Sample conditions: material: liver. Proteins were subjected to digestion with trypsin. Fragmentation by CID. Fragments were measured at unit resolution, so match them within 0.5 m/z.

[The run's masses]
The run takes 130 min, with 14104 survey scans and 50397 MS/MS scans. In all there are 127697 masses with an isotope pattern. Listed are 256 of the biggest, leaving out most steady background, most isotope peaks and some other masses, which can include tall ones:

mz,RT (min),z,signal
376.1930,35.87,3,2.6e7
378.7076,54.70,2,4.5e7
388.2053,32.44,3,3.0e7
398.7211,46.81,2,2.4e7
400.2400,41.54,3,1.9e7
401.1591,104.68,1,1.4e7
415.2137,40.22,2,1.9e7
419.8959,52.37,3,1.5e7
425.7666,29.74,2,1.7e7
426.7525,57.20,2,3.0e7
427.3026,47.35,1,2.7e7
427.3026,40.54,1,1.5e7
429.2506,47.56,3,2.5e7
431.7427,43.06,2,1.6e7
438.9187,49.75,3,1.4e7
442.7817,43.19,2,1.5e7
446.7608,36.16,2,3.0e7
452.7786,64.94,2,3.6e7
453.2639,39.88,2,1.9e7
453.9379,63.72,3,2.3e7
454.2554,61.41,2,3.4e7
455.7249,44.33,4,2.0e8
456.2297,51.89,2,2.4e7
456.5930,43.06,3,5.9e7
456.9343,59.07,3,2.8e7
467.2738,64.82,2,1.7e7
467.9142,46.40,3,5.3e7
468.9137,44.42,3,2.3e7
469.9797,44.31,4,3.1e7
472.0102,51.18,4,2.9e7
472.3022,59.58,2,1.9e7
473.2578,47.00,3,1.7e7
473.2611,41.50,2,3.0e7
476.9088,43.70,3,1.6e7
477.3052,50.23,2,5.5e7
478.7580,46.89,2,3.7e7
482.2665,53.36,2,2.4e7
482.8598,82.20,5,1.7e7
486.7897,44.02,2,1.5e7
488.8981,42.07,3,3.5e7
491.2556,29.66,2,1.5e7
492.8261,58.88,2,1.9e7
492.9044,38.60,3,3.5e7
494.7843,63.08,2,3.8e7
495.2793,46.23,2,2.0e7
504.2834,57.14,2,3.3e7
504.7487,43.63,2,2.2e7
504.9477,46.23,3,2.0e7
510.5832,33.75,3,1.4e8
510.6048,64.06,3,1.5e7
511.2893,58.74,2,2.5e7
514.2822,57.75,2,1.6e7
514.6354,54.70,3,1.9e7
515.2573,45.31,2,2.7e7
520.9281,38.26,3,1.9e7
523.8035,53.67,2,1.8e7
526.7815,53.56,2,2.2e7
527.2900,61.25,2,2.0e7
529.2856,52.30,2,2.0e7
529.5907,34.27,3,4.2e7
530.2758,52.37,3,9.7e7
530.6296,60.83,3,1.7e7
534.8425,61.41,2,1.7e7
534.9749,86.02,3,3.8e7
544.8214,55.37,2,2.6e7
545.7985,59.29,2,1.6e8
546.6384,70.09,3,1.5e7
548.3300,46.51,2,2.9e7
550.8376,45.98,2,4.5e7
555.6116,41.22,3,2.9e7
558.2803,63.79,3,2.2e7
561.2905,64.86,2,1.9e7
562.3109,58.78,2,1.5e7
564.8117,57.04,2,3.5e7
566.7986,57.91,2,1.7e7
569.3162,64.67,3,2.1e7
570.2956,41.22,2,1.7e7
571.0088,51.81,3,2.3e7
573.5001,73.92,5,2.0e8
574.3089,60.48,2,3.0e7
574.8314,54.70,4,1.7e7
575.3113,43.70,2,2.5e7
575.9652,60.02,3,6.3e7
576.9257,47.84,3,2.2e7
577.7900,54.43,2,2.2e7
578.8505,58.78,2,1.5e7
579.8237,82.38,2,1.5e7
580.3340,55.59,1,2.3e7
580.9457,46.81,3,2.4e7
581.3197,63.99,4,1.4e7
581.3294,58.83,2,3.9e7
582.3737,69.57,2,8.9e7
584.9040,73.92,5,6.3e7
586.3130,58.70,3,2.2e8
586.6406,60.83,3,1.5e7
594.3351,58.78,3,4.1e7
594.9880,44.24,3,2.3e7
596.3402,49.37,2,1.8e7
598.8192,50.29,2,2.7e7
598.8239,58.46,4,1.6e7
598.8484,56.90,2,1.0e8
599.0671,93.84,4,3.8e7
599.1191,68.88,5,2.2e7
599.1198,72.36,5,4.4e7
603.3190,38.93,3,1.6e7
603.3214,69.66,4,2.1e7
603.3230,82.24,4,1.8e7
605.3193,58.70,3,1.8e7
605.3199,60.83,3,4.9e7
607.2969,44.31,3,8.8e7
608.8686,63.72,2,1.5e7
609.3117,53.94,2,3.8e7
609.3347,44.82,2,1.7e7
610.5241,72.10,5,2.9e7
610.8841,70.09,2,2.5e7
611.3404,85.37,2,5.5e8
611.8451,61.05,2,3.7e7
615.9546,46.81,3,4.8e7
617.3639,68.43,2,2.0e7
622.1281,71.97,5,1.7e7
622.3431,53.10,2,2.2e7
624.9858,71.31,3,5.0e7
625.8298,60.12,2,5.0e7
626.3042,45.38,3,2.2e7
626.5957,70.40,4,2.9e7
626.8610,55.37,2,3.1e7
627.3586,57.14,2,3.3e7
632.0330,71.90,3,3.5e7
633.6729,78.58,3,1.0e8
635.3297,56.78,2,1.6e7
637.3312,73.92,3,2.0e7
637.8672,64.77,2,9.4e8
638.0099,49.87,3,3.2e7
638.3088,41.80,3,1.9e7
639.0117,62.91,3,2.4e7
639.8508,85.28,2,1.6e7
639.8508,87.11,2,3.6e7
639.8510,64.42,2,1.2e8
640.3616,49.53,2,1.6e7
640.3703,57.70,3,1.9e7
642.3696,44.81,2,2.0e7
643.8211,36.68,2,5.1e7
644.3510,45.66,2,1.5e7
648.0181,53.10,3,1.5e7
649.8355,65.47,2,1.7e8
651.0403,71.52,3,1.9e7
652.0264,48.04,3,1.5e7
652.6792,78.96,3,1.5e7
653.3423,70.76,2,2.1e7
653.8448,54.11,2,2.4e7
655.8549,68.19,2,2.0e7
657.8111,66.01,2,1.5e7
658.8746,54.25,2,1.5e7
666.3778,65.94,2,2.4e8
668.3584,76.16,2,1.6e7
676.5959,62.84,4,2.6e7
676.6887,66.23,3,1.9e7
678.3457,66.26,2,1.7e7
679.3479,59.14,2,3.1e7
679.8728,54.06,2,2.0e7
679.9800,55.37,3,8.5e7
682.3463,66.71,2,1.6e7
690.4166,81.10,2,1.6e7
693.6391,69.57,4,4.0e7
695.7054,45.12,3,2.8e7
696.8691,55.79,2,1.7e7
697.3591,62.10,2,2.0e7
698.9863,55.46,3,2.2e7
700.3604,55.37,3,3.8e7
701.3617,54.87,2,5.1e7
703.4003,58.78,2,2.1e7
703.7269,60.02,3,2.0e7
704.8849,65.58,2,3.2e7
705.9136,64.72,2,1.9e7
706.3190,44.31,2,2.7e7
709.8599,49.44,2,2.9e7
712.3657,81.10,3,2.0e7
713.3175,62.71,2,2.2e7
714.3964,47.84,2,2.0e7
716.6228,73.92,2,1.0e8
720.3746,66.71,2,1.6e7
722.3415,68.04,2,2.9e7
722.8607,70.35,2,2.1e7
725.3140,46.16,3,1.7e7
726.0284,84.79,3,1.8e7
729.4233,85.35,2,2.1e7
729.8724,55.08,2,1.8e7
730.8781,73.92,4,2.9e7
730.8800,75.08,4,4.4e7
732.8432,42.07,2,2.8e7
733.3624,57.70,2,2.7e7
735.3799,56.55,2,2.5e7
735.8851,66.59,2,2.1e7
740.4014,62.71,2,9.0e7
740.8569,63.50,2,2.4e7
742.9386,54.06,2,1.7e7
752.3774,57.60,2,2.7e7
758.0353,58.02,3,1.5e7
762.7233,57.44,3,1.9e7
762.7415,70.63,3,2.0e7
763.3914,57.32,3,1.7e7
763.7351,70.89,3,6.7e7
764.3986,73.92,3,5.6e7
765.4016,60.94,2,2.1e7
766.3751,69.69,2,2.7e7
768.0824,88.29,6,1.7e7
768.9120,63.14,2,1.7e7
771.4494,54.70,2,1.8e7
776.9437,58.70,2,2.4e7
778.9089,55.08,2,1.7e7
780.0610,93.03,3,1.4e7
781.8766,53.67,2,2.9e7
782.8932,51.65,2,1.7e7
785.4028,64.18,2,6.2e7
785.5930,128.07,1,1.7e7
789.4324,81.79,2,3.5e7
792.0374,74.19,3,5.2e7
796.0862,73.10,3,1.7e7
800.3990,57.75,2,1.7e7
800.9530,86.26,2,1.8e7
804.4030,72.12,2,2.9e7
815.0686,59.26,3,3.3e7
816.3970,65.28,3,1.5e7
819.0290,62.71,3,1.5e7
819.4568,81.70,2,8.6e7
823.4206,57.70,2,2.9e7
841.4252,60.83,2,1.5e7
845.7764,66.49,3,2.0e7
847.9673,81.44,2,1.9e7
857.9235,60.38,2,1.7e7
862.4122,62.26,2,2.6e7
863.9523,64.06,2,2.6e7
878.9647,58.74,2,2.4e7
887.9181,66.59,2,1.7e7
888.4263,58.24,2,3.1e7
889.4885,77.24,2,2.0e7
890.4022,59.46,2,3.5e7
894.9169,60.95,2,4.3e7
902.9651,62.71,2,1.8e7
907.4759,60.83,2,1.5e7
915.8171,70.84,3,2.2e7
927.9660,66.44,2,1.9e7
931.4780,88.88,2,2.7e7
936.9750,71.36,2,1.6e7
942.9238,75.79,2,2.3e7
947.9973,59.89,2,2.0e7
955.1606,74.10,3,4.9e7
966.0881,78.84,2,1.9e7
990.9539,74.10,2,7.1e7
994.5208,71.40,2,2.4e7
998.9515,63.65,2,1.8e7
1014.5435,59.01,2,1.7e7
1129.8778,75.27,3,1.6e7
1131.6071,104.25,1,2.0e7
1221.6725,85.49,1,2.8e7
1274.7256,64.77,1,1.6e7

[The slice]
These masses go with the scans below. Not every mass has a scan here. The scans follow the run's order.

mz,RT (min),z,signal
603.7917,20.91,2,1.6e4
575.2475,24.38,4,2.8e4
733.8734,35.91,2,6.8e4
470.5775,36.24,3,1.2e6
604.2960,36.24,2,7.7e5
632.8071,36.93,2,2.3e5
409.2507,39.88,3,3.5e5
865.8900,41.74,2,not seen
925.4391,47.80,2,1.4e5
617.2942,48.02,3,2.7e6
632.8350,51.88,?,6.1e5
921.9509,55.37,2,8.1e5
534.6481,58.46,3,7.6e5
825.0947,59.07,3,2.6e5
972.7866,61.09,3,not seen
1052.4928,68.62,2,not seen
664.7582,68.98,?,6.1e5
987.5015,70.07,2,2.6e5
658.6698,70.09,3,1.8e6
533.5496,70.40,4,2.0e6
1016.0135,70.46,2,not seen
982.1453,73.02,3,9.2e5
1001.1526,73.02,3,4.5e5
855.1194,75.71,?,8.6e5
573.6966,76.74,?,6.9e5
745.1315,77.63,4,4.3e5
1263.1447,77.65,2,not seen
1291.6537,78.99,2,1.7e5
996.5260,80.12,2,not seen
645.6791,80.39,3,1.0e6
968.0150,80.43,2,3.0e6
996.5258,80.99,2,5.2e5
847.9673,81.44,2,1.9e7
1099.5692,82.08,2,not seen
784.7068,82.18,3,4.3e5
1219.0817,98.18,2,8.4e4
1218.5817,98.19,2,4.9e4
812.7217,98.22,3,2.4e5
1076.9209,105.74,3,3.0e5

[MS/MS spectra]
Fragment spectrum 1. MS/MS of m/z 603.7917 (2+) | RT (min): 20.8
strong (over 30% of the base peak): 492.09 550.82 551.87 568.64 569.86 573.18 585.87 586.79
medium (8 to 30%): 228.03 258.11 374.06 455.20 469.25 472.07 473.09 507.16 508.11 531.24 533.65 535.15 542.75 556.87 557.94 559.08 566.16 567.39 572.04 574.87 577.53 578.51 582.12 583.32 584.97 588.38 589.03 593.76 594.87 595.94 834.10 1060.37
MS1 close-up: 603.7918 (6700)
First choice: unknown

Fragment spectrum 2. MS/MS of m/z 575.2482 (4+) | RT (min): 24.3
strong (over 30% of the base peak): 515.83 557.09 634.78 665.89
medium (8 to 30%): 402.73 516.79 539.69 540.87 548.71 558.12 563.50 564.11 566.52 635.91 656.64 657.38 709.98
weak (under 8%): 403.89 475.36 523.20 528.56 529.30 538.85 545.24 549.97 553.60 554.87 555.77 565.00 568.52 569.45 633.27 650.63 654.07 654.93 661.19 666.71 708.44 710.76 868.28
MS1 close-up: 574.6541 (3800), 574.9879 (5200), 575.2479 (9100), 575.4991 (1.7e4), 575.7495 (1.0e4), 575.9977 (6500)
First choice: IC(+57.02)YHHGDNVD(+57.02)PEERDC(+57.02)PK, probability 0.15; else (+57.02)-IC(+57.02)YHHGDNVDPEERDC(+57.02)PK, probability 0.10
The site of the modification is ambiguous.
Matched peaks for the first candidate: 402.73: y_6^2; 515.83: y_8^2; 708.44: y_11^2; 548.71: b_9^2; 634.78: b_10^2; 657.38: y_5-H2O; 539.69: b_9-H2O^2

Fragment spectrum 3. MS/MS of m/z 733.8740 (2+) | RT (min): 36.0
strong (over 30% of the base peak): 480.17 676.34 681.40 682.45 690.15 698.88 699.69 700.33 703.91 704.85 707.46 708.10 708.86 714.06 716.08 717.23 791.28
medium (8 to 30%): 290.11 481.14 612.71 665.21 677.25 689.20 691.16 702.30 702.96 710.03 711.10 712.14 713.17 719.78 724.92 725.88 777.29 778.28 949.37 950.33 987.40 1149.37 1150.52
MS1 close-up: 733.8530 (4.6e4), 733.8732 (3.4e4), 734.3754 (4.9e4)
First choice: no confident match

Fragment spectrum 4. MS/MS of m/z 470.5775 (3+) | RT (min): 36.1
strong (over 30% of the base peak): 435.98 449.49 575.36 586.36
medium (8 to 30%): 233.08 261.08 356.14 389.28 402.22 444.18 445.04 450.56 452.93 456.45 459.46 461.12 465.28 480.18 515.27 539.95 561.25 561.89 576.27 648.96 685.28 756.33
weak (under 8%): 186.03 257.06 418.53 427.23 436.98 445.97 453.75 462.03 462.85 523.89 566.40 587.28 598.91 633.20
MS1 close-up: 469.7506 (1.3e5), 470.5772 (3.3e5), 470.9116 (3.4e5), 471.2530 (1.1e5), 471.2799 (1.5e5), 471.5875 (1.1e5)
First choice: LFAEGDTPVPHAR, probability 0.99
Matched peaks: 480.18: y_4; 389.28: y_7^2; 539.95: y_10^2; 575.36: y_11^2; 648.96: y_12^2; 261.08: b_2; 461.12: b_4; 633.20: b_6; 561.25: y_5-H2O; 566.40: y_11-H2O^2; 233.08: a_2

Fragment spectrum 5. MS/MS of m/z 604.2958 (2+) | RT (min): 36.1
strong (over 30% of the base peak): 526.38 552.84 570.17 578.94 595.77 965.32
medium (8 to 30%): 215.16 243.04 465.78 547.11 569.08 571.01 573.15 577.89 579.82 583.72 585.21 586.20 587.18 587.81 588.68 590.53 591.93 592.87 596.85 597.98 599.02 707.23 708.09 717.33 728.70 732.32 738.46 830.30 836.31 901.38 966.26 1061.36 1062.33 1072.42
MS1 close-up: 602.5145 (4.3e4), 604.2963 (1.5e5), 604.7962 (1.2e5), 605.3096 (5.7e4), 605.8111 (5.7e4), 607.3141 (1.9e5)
First choice: LEEEGEQFVK, probability 0.90
Matched peaks: 707.23: y_6; 836.31: y_7; 965.32: y_8; 243.04: b_2; 1061.36: b_9; 215.16: a_2; 966.26: y_8 13C

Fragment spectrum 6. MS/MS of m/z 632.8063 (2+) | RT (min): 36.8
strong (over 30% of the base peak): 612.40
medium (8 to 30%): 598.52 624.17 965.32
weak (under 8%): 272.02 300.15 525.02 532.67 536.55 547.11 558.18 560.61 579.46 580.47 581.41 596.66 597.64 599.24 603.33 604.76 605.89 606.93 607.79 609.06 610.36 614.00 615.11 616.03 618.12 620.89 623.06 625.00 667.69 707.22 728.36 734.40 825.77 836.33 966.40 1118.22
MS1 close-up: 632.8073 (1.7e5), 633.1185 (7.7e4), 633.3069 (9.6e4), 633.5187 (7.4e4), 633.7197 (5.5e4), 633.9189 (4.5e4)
First choice: (+57.02)-LEEEGEQFVK, probability 0.35
Matched peaks: 707.22: y_6; 836.33: y_7; 965.32: y_8; 300.15: b_2; 558.18: b_4; 615.11: b_5; 272.02: a_2; 616.03: b_5 13C; 966.40: y_8 13C

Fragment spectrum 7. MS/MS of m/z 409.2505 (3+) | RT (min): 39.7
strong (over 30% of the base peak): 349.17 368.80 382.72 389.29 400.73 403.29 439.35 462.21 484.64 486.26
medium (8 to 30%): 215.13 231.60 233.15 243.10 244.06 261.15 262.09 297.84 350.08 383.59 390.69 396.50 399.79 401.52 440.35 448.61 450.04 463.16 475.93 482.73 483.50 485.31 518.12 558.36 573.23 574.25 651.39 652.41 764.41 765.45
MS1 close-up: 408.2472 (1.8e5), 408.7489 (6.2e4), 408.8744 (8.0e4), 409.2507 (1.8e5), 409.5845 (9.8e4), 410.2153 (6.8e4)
First choice: (+57.02)-LRPVAGLLSSR, probability 0.50
Matched peaks: 262.09: y_2; 349.17: y_3; 462.21: y_4; 231.60: y_4^2; 297.84: b_5^2; 651.39: b_6; 764.41: b_7; 382.72: b_7^2; 439.35: b_8^2; 482.73: b_9^2; 403.29: precursor-H2O^3; 350.08: y_3 13C; 463.16: y_4 13C; 652.41: b_6 13C; 765.45: b_7 13C

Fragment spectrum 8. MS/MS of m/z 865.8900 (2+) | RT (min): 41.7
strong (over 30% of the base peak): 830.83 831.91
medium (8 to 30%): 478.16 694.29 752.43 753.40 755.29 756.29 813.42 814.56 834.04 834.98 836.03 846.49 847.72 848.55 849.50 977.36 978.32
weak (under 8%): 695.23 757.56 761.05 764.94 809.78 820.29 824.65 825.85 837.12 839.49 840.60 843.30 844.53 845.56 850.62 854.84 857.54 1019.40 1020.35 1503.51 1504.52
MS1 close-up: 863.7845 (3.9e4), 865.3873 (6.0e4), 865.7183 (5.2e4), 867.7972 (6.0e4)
First choice: (+57.02)-GISC(+57.02)M(+15.99)NTTVSESPFK, probability 0.40
Matched peaks: 478.16: y_4; 694.29: y_6; 1503.51: y_13; 752.43: y_13^2; 977.36: y_9-H2O; 820.29: b_7-NH3; 1019.40: b_9-H2O; 1020.35: b_9-NH3; 695.23: y_6 13C; 978.32: y_9-H2O 13C; 1504.52: y_13 13C

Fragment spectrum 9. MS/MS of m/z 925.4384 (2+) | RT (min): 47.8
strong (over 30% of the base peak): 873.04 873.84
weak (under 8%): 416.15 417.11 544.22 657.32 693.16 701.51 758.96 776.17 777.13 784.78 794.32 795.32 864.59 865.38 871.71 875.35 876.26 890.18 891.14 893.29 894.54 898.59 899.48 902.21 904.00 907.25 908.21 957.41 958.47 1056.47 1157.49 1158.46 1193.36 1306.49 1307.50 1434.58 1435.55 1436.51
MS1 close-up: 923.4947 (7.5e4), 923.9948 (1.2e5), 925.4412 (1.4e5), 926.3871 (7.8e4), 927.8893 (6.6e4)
First choice: (+57.02)-YLDEDTVYHLQPSGR, probability 0.35
Matched peaks: 416.15: y_4; 544.22: y_5; 657.32: y_6; 957.41: y_8; 1157.49: y_10; 701.51: y_12^2; 893.29: b_7; 1193.36: b_9; 1306.49: b_10; 1434.58: b_11; 776.17: b_6-H2O; 875.35: b_7-H2O; 876.26: b_7-NH3; 417.11: y_4 13C; 777.13: b_6-H2O 13C; 958.47: y_8 13C; 1307.50: b_10 13C; 1435.55: b_11 13C

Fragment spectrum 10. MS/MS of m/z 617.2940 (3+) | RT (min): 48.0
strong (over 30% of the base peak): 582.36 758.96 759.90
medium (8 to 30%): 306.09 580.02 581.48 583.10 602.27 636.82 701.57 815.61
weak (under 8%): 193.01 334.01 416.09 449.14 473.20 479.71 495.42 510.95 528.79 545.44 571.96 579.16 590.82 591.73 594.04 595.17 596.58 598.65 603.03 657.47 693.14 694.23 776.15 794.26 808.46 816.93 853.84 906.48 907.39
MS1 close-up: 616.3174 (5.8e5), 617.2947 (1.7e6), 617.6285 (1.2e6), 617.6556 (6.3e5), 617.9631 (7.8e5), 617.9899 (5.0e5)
First choice: (+57.02)-YLDEDTVYHLQPSGR, probability 0.85
Matched peaks: 416.09: y_4; 657.47: y_6; 579.16: y_10^2; 636.82: y_11^2; 701.57: y_12^2; 758.96: y_13^2; 815.61: y_14^2; 334.01: b_2; 449.14: b_3; 693.14: b_5; 193.01: a_1; 306.09: a_2; 694.23: b_5 13C

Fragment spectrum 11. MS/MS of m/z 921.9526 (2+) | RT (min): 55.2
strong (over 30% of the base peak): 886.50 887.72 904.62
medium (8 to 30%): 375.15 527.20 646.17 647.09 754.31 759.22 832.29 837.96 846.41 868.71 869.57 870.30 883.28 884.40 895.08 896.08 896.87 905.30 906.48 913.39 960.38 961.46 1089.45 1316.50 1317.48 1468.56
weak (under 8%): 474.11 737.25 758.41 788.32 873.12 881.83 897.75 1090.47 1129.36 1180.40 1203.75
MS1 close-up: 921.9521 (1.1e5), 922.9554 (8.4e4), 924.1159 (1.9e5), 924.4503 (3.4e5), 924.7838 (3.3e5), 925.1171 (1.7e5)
First choice: (+57.02)-NQNINLENSLGDVEAR, probability 0.70
Matched peaks: 375.15: y_3; 474.11: y_4; 646.17: y_6; 759.22: y_7; 846.41: y_8; 960.38: y_9; 1089.45: y_10; 1316.50: y_12; 527.20: b_4; 754.31: b_6; 883.28: b_7; 1468.56: b_13; 737.25: b_6-NH3; 1180.40: b_10-NH3; 647.09: y_6 13C; 961.46: y_9 13C; 1090.47: y_10 13C; 1317.48: y_12 13C

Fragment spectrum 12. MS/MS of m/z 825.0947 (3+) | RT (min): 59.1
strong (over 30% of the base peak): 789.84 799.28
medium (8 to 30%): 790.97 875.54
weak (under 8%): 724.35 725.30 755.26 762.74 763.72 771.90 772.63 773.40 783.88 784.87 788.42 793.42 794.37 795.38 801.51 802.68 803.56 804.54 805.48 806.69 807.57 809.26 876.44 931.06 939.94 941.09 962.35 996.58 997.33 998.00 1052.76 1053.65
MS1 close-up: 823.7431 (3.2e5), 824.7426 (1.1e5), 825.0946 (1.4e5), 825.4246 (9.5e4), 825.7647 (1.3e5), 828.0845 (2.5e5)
First choice: APTVILEPAGGC(+57.02)LC(+57.02)DQPVHIAVR, probability 0.90
Matched peaks: 875.54: y_16^2; 996.58: y_18^2

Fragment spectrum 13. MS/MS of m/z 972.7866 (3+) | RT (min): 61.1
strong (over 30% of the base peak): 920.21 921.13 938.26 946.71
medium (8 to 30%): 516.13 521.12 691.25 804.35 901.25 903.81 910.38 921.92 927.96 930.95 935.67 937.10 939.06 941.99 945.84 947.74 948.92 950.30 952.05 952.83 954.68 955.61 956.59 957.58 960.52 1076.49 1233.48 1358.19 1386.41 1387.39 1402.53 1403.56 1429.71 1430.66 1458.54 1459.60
First choice: (+57.02)-GTHMENAYDFYKPNLASEYPLVDGK, probability 0.25
Matched peaks: 920.21: y_8; 1402.53: y_13; 901.25: y_23^3; 1386.41: b_11; 946.71: b_16-H2O^2 or b_16-NH3^2; 1387.39: b_11 13C; 1403.56: y_13 13C

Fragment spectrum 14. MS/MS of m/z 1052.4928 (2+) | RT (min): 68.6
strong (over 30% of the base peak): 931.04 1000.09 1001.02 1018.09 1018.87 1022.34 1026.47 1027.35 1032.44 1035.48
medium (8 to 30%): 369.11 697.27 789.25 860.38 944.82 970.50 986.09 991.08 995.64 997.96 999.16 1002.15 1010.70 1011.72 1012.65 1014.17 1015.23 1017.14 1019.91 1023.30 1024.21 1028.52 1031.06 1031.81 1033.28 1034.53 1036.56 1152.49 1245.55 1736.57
First choice: (+57.02)-SVLGNNFYEYYVNDPPR, probability 0.35
Matched peaks: 369.11: y_3; 697.27: y_6; 860.38: y_7; 1152.49: y_9; 931.04: y_15^2; 789.25: b_7

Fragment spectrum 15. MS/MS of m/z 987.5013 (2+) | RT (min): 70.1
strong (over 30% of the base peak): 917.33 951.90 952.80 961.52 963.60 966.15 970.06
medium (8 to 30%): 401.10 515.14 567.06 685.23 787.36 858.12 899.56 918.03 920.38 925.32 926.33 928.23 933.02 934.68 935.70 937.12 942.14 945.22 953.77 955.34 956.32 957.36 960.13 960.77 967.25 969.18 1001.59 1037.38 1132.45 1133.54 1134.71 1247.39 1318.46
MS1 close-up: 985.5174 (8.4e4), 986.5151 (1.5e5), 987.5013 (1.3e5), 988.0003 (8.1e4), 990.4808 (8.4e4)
First choice: ASLEAAIADAEQRGEMAIK, probability 0.90
Matched peaks: 1132.45: y_10; 567.06: y_10^2; 1247.39: y_11; 1318.46: y_12; 951.90: y_18^2; 401.10: b_4; 858.12: b_17^2; 515.14: a_6; 787.36: y_15^2 or y_7-NH3; 1133.54: y_10 13C

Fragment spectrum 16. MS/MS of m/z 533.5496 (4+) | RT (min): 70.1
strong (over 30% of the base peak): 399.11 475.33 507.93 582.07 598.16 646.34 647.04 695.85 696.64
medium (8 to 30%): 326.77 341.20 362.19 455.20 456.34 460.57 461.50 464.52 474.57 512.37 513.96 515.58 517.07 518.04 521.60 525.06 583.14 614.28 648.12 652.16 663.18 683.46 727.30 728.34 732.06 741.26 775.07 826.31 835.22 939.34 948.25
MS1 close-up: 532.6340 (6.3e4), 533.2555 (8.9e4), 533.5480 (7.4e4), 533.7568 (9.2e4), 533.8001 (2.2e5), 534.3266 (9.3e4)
First choice: HLGFQSAVEALRGLYSRVK, probability 0.90
Matched peaks: 582.07: y_10^2; 646.34: y_11^2; 695.85: y_12^2; 464.52: y_12^3; 775.07: y_14^2; 517.07: y_14^3; 455.20: b_4; 741.26: b_7; 326.77: y_5^2 or b_6-H2O^2

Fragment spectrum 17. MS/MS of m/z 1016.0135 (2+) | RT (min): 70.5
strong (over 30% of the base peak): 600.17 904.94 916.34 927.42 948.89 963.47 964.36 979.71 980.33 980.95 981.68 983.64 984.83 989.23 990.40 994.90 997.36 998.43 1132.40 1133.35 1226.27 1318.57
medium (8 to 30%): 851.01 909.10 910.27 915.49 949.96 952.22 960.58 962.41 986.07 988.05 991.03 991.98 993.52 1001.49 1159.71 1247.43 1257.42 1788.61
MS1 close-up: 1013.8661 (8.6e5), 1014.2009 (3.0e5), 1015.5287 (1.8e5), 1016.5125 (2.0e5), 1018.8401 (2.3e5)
First choice: (+57.02)-ASLEAAIADAEQRGEMAIK, probability 0.25; else ASLE(+57.02)AAIADAEQRGEMAIK, probability 0.05
The site of the modification is ambiguous.
Matched peaks for the first candidate: 1132.40: y_10; 1247.43: y_11; 1318.57: y_12; 600.17: b_6; 851.01: b_16^2; 915.49: y_8-NH3; 952.22: y_18^2 or b_10-H2O

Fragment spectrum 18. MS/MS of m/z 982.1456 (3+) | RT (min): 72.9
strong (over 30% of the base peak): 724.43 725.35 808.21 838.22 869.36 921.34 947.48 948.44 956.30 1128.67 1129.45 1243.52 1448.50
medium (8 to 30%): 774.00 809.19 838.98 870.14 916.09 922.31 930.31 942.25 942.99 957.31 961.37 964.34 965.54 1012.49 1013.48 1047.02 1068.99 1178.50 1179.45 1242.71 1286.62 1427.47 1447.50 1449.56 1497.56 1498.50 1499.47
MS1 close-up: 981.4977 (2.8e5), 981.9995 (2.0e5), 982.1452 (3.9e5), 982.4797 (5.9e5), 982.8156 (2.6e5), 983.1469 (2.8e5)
First choice: ASNTSEVYFDGVKVPSENVLGEVGDGFK, probability 0.90
Matched peaks: 808.21: y_8; 921.34: y_9; 1447.50: y_14; 724.43: y_14^2; 774.00: y_15^2; 838.22: y_16^2; 916.09: y_18^2; 1047.02: y_20^2; 1128.67: y_21^2; 1178.50: y_22^2; 1242.71: y_23^2; 1286.62: y_24^2; 1497.56: b_14; 1012.49: b_19^2; 1068.99: b_20^2; 922.31: y_9 13C; 1498.50: b_14 13C

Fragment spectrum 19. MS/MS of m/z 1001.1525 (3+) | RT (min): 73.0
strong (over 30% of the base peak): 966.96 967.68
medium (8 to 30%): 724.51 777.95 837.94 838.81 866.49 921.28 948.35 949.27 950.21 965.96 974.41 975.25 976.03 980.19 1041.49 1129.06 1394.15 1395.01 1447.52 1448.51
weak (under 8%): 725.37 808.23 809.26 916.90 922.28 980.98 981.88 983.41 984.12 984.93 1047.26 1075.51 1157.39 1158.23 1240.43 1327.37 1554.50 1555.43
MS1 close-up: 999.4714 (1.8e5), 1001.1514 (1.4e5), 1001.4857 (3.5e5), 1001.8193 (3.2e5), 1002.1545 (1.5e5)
First choice: not identified

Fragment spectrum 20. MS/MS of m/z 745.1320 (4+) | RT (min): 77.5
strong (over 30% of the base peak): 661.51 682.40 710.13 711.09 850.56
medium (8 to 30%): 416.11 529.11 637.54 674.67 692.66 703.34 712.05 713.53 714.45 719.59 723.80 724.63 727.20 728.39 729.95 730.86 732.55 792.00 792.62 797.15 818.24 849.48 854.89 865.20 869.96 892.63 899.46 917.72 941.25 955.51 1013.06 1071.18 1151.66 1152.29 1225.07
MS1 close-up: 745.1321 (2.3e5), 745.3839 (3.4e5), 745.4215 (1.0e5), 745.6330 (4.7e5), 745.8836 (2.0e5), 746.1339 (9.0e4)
First choice: IKEHEESLDVTNPRDFIDYFLIQR, probability 0.90
Matched peaks: 416.11: y_3; 529.11: y_4; 792.00: y_12^2; 899.46: y_14^2; 869.96: y_21^3; 1151.66: b_19^2; 1225.07: b_20^2; 854.89: b_21^3; 892.63: b_22^3

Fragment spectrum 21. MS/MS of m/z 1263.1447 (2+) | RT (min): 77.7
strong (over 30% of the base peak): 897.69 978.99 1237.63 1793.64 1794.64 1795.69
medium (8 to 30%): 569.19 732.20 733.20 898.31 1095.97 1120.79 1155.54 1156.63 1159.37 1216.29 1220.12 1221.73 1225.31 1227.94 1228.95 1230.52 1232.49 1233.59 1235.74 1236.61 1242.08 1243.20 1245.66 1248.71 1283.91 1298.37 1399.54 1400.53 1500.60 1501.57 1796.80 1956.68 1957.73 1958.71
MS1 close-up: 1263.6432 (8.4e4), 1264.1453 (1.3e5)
First choice: VDIAGIYPPVTTPFTATAEVDYGK, probability 0.60
Matched peaks: 1298.37: y_12; 1399.54: y_13; 1500.60: y_14; 1793.64: y_17; 897.69: y_17^2; 1956.68: y_18; 978.99: y_18^2; 569.19: b_6; 732.20: b_7; 898.31: a_9; 733.20: b_7 13C; 1400.53: y_13 13C; 1501.57: y_14 13C; 1794.64: y_17 13C

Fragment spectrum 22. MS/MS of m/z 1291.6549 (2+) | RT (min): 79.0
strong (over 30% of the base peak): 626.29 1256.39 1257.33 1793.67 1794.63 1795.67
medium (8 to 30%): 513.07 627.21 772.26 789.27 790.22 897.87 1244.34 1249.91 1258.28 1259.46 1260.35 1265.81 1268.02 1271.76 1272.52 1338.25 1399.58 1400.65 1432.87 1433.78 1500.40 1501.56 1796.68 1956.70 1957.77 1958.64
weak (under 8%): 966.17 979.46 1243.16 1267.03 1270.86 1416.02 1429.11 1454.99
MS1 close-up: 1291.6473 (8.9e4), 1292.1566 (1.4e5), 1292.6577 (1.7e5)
First choice: (+57.02)-VDIAGIYPPVTTPFTATAEVDYGK, probability 0.35
Matched peaks: 1399.58: y_13; 1500.40: y_14; 1793.67: y_17; 897.87: y_17^2; 1956.70: y_18; 979.46: y_18^2; 513.07: b_5; 626.29: b_6; 789.27: b_7; 772.26: b_7-NH3; 627.21: b_6 13C; 790.22: b_7 13C; 1794.63: y_17 13C

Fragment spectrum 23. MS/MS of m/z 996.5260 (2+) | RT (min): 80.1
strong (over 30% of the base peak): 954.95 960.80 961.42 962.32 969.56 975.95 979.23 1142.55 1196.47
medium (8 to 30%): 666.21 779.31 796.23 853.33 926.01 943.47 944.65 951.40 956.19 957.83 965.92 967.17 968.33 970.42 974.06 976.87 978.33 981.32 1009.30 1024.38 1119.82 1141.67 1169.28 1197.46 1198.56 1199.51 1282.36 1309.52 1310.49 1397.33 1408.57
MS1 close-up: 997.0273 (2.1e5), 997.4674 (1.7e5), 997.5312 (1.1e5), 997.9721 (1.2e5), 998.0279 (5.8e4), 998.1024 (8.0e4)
First choice: LNAGEVVIGDGGFVFALE(+57.02)K, probability 0.30
Matched peaks: 967.17: y_8; 1024.38: y_9; 1196.47: y_11; 1309.52: y_12; 1408.57: y_13; 796.23: b_8; 853.33: b_9; 666.21: b_7-NH3; 779.31: b_8-NH3; 951.40: b_10-NH3; 1197.46: y_11 13C

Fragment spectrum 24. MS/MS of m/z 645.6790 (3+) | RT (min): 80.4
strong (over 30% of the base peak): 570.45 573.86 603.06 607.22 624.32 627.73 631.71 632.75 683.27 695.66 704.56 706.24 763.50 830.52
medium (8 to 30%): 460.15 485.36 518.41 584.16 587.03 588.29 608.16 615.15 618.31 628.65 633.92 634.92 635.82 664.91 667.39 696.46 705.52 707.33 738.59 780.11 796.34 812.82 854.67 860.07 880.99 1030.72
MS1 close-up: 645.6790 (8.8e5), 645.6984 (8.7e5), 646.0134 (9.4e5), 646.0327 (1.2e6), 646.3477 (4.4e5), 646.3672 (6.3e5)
First choice: LNAGEVVIGDGGFVFALEK, probability 0.90
Matched peaks: 460.15: y_4; 607.22: y_5; 706.24: y_6; 570.45: y_11^2; 854.67: y_17^2; 584.16: b_6; 683.27: b_7; 796.34: b_8; 615.15: b_13^2; 664.91: b_14^2; 738.59: b_15^2; 830.52: b_17^2; 608.16: y_5 13C

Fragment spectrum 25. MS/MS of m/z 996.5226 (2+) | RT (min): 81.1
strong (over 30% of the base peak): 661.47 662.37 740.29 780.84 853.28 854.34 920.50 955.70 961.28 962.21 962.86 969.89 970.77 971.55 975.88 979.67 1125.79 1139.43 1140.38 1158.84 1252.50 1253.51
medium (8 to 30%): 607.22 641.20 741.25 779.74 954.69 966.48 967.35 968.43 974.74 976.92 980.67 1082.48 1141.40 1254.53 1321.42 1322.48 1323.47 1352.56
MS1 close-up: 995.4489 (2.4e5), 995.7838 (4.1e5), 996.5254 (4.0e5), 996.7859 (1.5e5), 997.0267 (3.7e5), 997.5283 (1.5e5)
First choice: (+57.02)-LNAGEVVIGDGGFVFALEK, probability 0.35
Matched peaks: 607.22: y_5; 967.35: y_9; 1139.43: y_11; 1252.50: y_12; 641.20: b_6; 740.29: b_7; 853.28: y_7 or b_8; 1082.48: y_10 or b_11; 741.25: b_7 13C; 968.43: y_9 13C; 1140.38: y_11 13C; 1253.51: y_12 13C

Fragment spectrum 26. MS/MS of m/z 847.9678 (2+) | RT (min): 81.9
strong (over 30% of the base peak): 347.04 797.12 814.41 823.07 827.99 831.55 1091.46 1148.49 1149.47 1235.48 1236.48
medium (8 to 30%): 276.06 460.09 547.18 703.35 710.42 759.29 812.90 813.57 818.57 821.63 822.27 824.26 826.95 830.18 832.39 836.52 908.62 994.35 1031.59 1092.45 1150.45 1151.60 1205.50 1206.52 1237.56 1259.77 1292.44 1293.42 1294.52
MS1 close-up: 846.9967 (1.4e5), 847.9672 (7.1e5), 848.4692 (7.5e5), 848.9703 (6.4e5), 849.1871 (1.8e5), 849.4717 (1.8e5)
First choice: (+57.02)-AFAISGPFNVQFLVK, probability 0.30
Matched peaks: 994.35: y_8; 1091.46: y_9; 1148.49: y_10; 1235.48: y_11; 710.42: y_13^2; 276.06: b_2; 347.04: b_3; 460.09: b_4; 547.18: b_5; 1092.45: y_9 13C; 1149.47: y_10 13C; 1236.48: y_11 13C

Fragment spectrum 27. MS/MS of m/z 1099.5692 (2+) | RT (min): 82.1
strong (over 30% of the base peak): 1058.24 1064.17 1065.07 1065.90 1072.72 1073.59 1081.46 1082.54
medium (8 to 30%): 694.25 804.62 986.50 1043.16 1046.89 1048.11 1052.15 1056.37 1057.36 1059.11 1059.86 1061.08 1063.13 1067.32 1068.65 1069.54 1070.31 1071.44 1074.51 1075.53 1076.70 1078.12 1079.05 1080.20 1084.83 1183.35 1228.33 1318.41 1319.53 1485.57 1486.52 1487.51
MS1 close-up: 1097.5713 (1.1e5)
First choice: (+57.02)-VVDTLGAGDTFNASVIFSLSK, probability 0.35
Matched peaks: 694.25: y_6; 1485.57: y_14; 986.50: b_10

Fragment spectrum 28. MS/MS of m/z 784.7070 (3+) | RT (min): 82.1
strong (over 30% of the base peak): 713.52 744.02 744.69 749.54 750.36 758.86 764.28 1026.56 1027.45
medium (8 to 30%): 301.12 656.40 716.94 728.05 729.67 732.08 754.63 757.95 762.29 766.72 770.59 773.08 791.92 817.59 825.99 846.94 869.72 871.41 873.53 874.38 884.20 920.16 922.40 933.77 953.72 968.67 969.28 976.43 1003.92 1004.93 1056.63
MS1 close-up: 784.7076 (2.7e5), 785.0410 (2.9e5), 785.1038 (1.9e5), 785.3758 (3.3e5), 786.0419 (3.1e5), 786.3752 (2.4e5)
First choice: (+57.02)-YHDFGC(+57.02)ALLANLFASEGQPGK, probability 0.40
Matched peaks: 301.12: y_3; 758.86: y_15^2; 716.94: b_12^2; 825.99: b_14^2; 869.72: b_15^2; 1026.56: b_18^2; 749.54: y_15-H2O^2

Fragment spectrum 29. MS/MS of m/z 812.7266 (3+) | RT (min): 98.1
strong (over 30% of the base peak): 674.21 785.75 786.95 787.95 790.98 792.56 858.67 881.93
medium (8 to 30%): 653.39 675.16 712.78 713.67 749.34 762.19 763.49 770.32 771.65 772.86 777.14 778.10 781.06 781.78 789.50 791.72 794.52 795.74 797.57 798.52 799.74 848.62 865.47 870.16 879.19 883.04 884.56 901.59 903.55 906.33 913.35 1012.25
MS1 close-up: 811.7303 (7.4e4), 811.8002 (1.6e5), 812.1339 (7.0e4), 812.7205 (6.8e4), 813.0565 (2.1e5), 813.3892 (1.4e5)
First choice: GDQELQEIVSC(+57.02)IENFPSAFPR, probability 0.45
Matched peaks: 674.21: y_6; 712.78: y_12^2; 913.35: b_8; 881.93: b_15^2; 675.16: y_6 13C

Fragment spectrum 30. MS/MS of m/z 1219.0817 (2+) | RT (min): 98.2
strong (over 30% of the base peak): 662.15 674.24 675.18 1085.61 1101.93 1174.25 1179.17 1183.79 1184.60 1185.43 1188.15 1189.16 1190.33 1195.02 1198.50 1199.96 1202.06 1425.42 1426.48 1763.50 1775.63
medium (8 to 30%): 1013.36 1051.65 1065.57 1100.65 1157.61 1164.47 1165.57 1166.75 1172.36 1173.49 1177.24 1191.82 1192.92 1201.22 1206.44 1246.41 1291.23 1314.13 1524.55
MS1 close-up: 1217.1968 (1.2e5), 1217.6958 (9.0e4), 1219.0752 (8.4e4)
First choice: no peptide assigned

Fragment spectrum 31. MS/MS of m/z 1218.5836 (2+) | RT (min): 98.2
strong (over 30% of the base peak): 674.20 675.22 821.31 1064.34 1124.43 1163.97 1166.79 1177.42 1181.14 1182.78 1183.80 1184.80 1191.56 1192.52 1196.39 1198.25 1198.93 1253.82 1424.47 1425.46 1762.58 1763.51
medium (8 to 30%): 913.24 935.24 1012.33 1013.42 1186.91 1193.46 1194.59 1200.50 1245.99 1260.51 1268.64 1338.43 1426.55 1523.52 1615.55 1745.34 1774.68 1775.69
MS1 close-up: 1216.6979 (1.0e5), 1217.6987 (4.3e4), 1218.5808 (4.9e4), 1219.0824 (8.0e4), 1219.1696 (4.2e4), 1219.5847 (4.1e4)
First choice: GDQELQEIVSC(+57.02)IENFPSAFPR, probability 0.90
Matched peaks: 674.20: y_6; 821.31: y_7; 935.24: y_8; 1064.34: y_9; 1177.42: y_10; 1424.47: y_12; 1523.52: y_13; 913.24: b_8; 1012.33: b_9; 1615.55: b_14; 1762.58: b_15; 675.22: y_6 13C; 1425.46: y_12 13C; 1763.51: b_15 13C

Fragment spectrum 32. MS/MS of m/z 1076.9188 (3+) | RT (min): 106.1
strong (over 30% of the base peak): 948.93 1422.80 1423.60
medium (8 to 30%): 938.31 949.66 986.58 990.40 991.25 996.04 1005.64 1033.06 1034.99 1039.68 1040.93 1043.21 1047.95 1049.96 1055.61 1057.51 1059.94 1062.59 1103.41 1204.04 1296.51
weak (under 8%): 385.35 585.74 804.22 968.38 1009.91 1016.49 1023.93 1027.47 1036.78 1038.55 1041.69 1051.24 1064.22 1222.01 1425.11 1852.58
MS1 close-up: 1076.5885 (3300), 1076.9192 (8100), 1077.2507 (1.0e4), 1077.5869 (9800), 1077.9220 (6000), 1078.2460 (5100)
First choice: no confident match

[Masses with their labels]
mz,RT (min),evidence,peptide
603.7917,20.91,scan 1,not assigned
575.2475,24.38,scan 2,IC(+57.02)YHHGDNVD(+57.02)PEERDC(+57.02)PK (only a guess)
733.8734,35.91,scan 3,not assigned
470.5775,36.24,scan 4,LFAEGDTPVPHAR
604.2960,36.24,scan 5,LEEEGEQFVK
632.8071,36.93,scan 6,(+57.02)-LEEEGEQFVK (only a guess)
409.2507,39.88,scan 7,(+57.02)-LRPVAGLLSSR (only a guess)
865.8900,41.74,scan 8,(+57.02)-GISC(+57.02)M(+15.99)NTTVSESPFK (only a guess)
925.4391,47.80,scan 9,(+57.02)-YLDEDTVYHLQPSGR (only a guess)
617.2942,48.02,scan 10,(+57.02)-YLDEDTVYHLQPSGR
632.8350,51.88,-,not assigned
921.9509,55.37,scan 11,(+57.02)-NQNINLENSLGDVEAR (uncertain)
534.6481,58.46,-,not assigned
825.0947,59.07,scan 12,APTVILEPAGGC(+57.02)LC(+57.02)DQPVHIAVR
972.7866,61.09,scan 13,(+57.02)-GTHMENAYDFYKPNLASEYPLVDGK (only a guess)
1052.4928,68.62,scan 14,(+57.02)-SVLGNNFYEYYVNDPPR (only a guess)
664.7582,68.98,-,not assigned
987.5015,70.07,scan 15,ASLEAAIADAEQRGEMAIK
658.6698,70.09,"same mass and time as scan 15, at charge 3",ASLEAAIADAEQRGEMAIK
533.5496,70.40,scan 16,HLGFQSAVEALRGLYSRVK
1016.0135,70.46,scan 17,(+57.02)-ASLEAAIADAEQRGEMAIK (only a guess)
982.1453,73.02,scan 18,ASNTSEVYFDGVKVPSENVLGEVGDGFK
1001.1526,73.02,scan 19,not assigned
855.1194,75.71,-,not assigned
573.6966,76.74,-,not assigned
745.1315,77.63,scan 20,IKEHEESLDVTNPRDFIDYFLIQR
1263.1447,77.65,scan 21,VDIAGIYPPVTTPFTATAEVDYGK (uncertain)
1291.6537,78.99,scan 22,(+57.02)-VDIAGIYPPVTTPFTATAEVDYGK (only a guess)
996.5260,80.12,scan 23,LNAGEVVIGDGGFVFALE(+57.02)K (only a guess)
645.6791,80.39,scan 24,LNAGEVVIGDGGFVFALEK
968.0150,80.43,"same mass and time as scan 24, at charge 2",LNAGEVVIGDGGFVFALEK
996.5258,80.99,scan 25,(+57.02)-LNAGEVVIGDGGFVFALEK (only a guess)
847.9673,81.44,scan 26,(+57.02)-AFAISGPFNVQFLVK (only a guess)
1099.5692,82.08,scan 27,(+57.02)-VVDTLGAGDTFNASVIFSLSK (only a guess)
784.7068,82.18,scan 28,(+57.02)-YHDFGC(+57.02)ALLANLFASEGQPGK (only a guess)
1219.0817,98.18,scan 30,not assigned
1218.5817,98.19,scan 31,GDQELQEIVSC(+57.02)IENFPSAFPR
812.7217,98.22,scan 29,GDQELQEIVSC(+57.02)IENFPSAFPR (only a guess)
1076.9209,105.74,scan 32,not assigned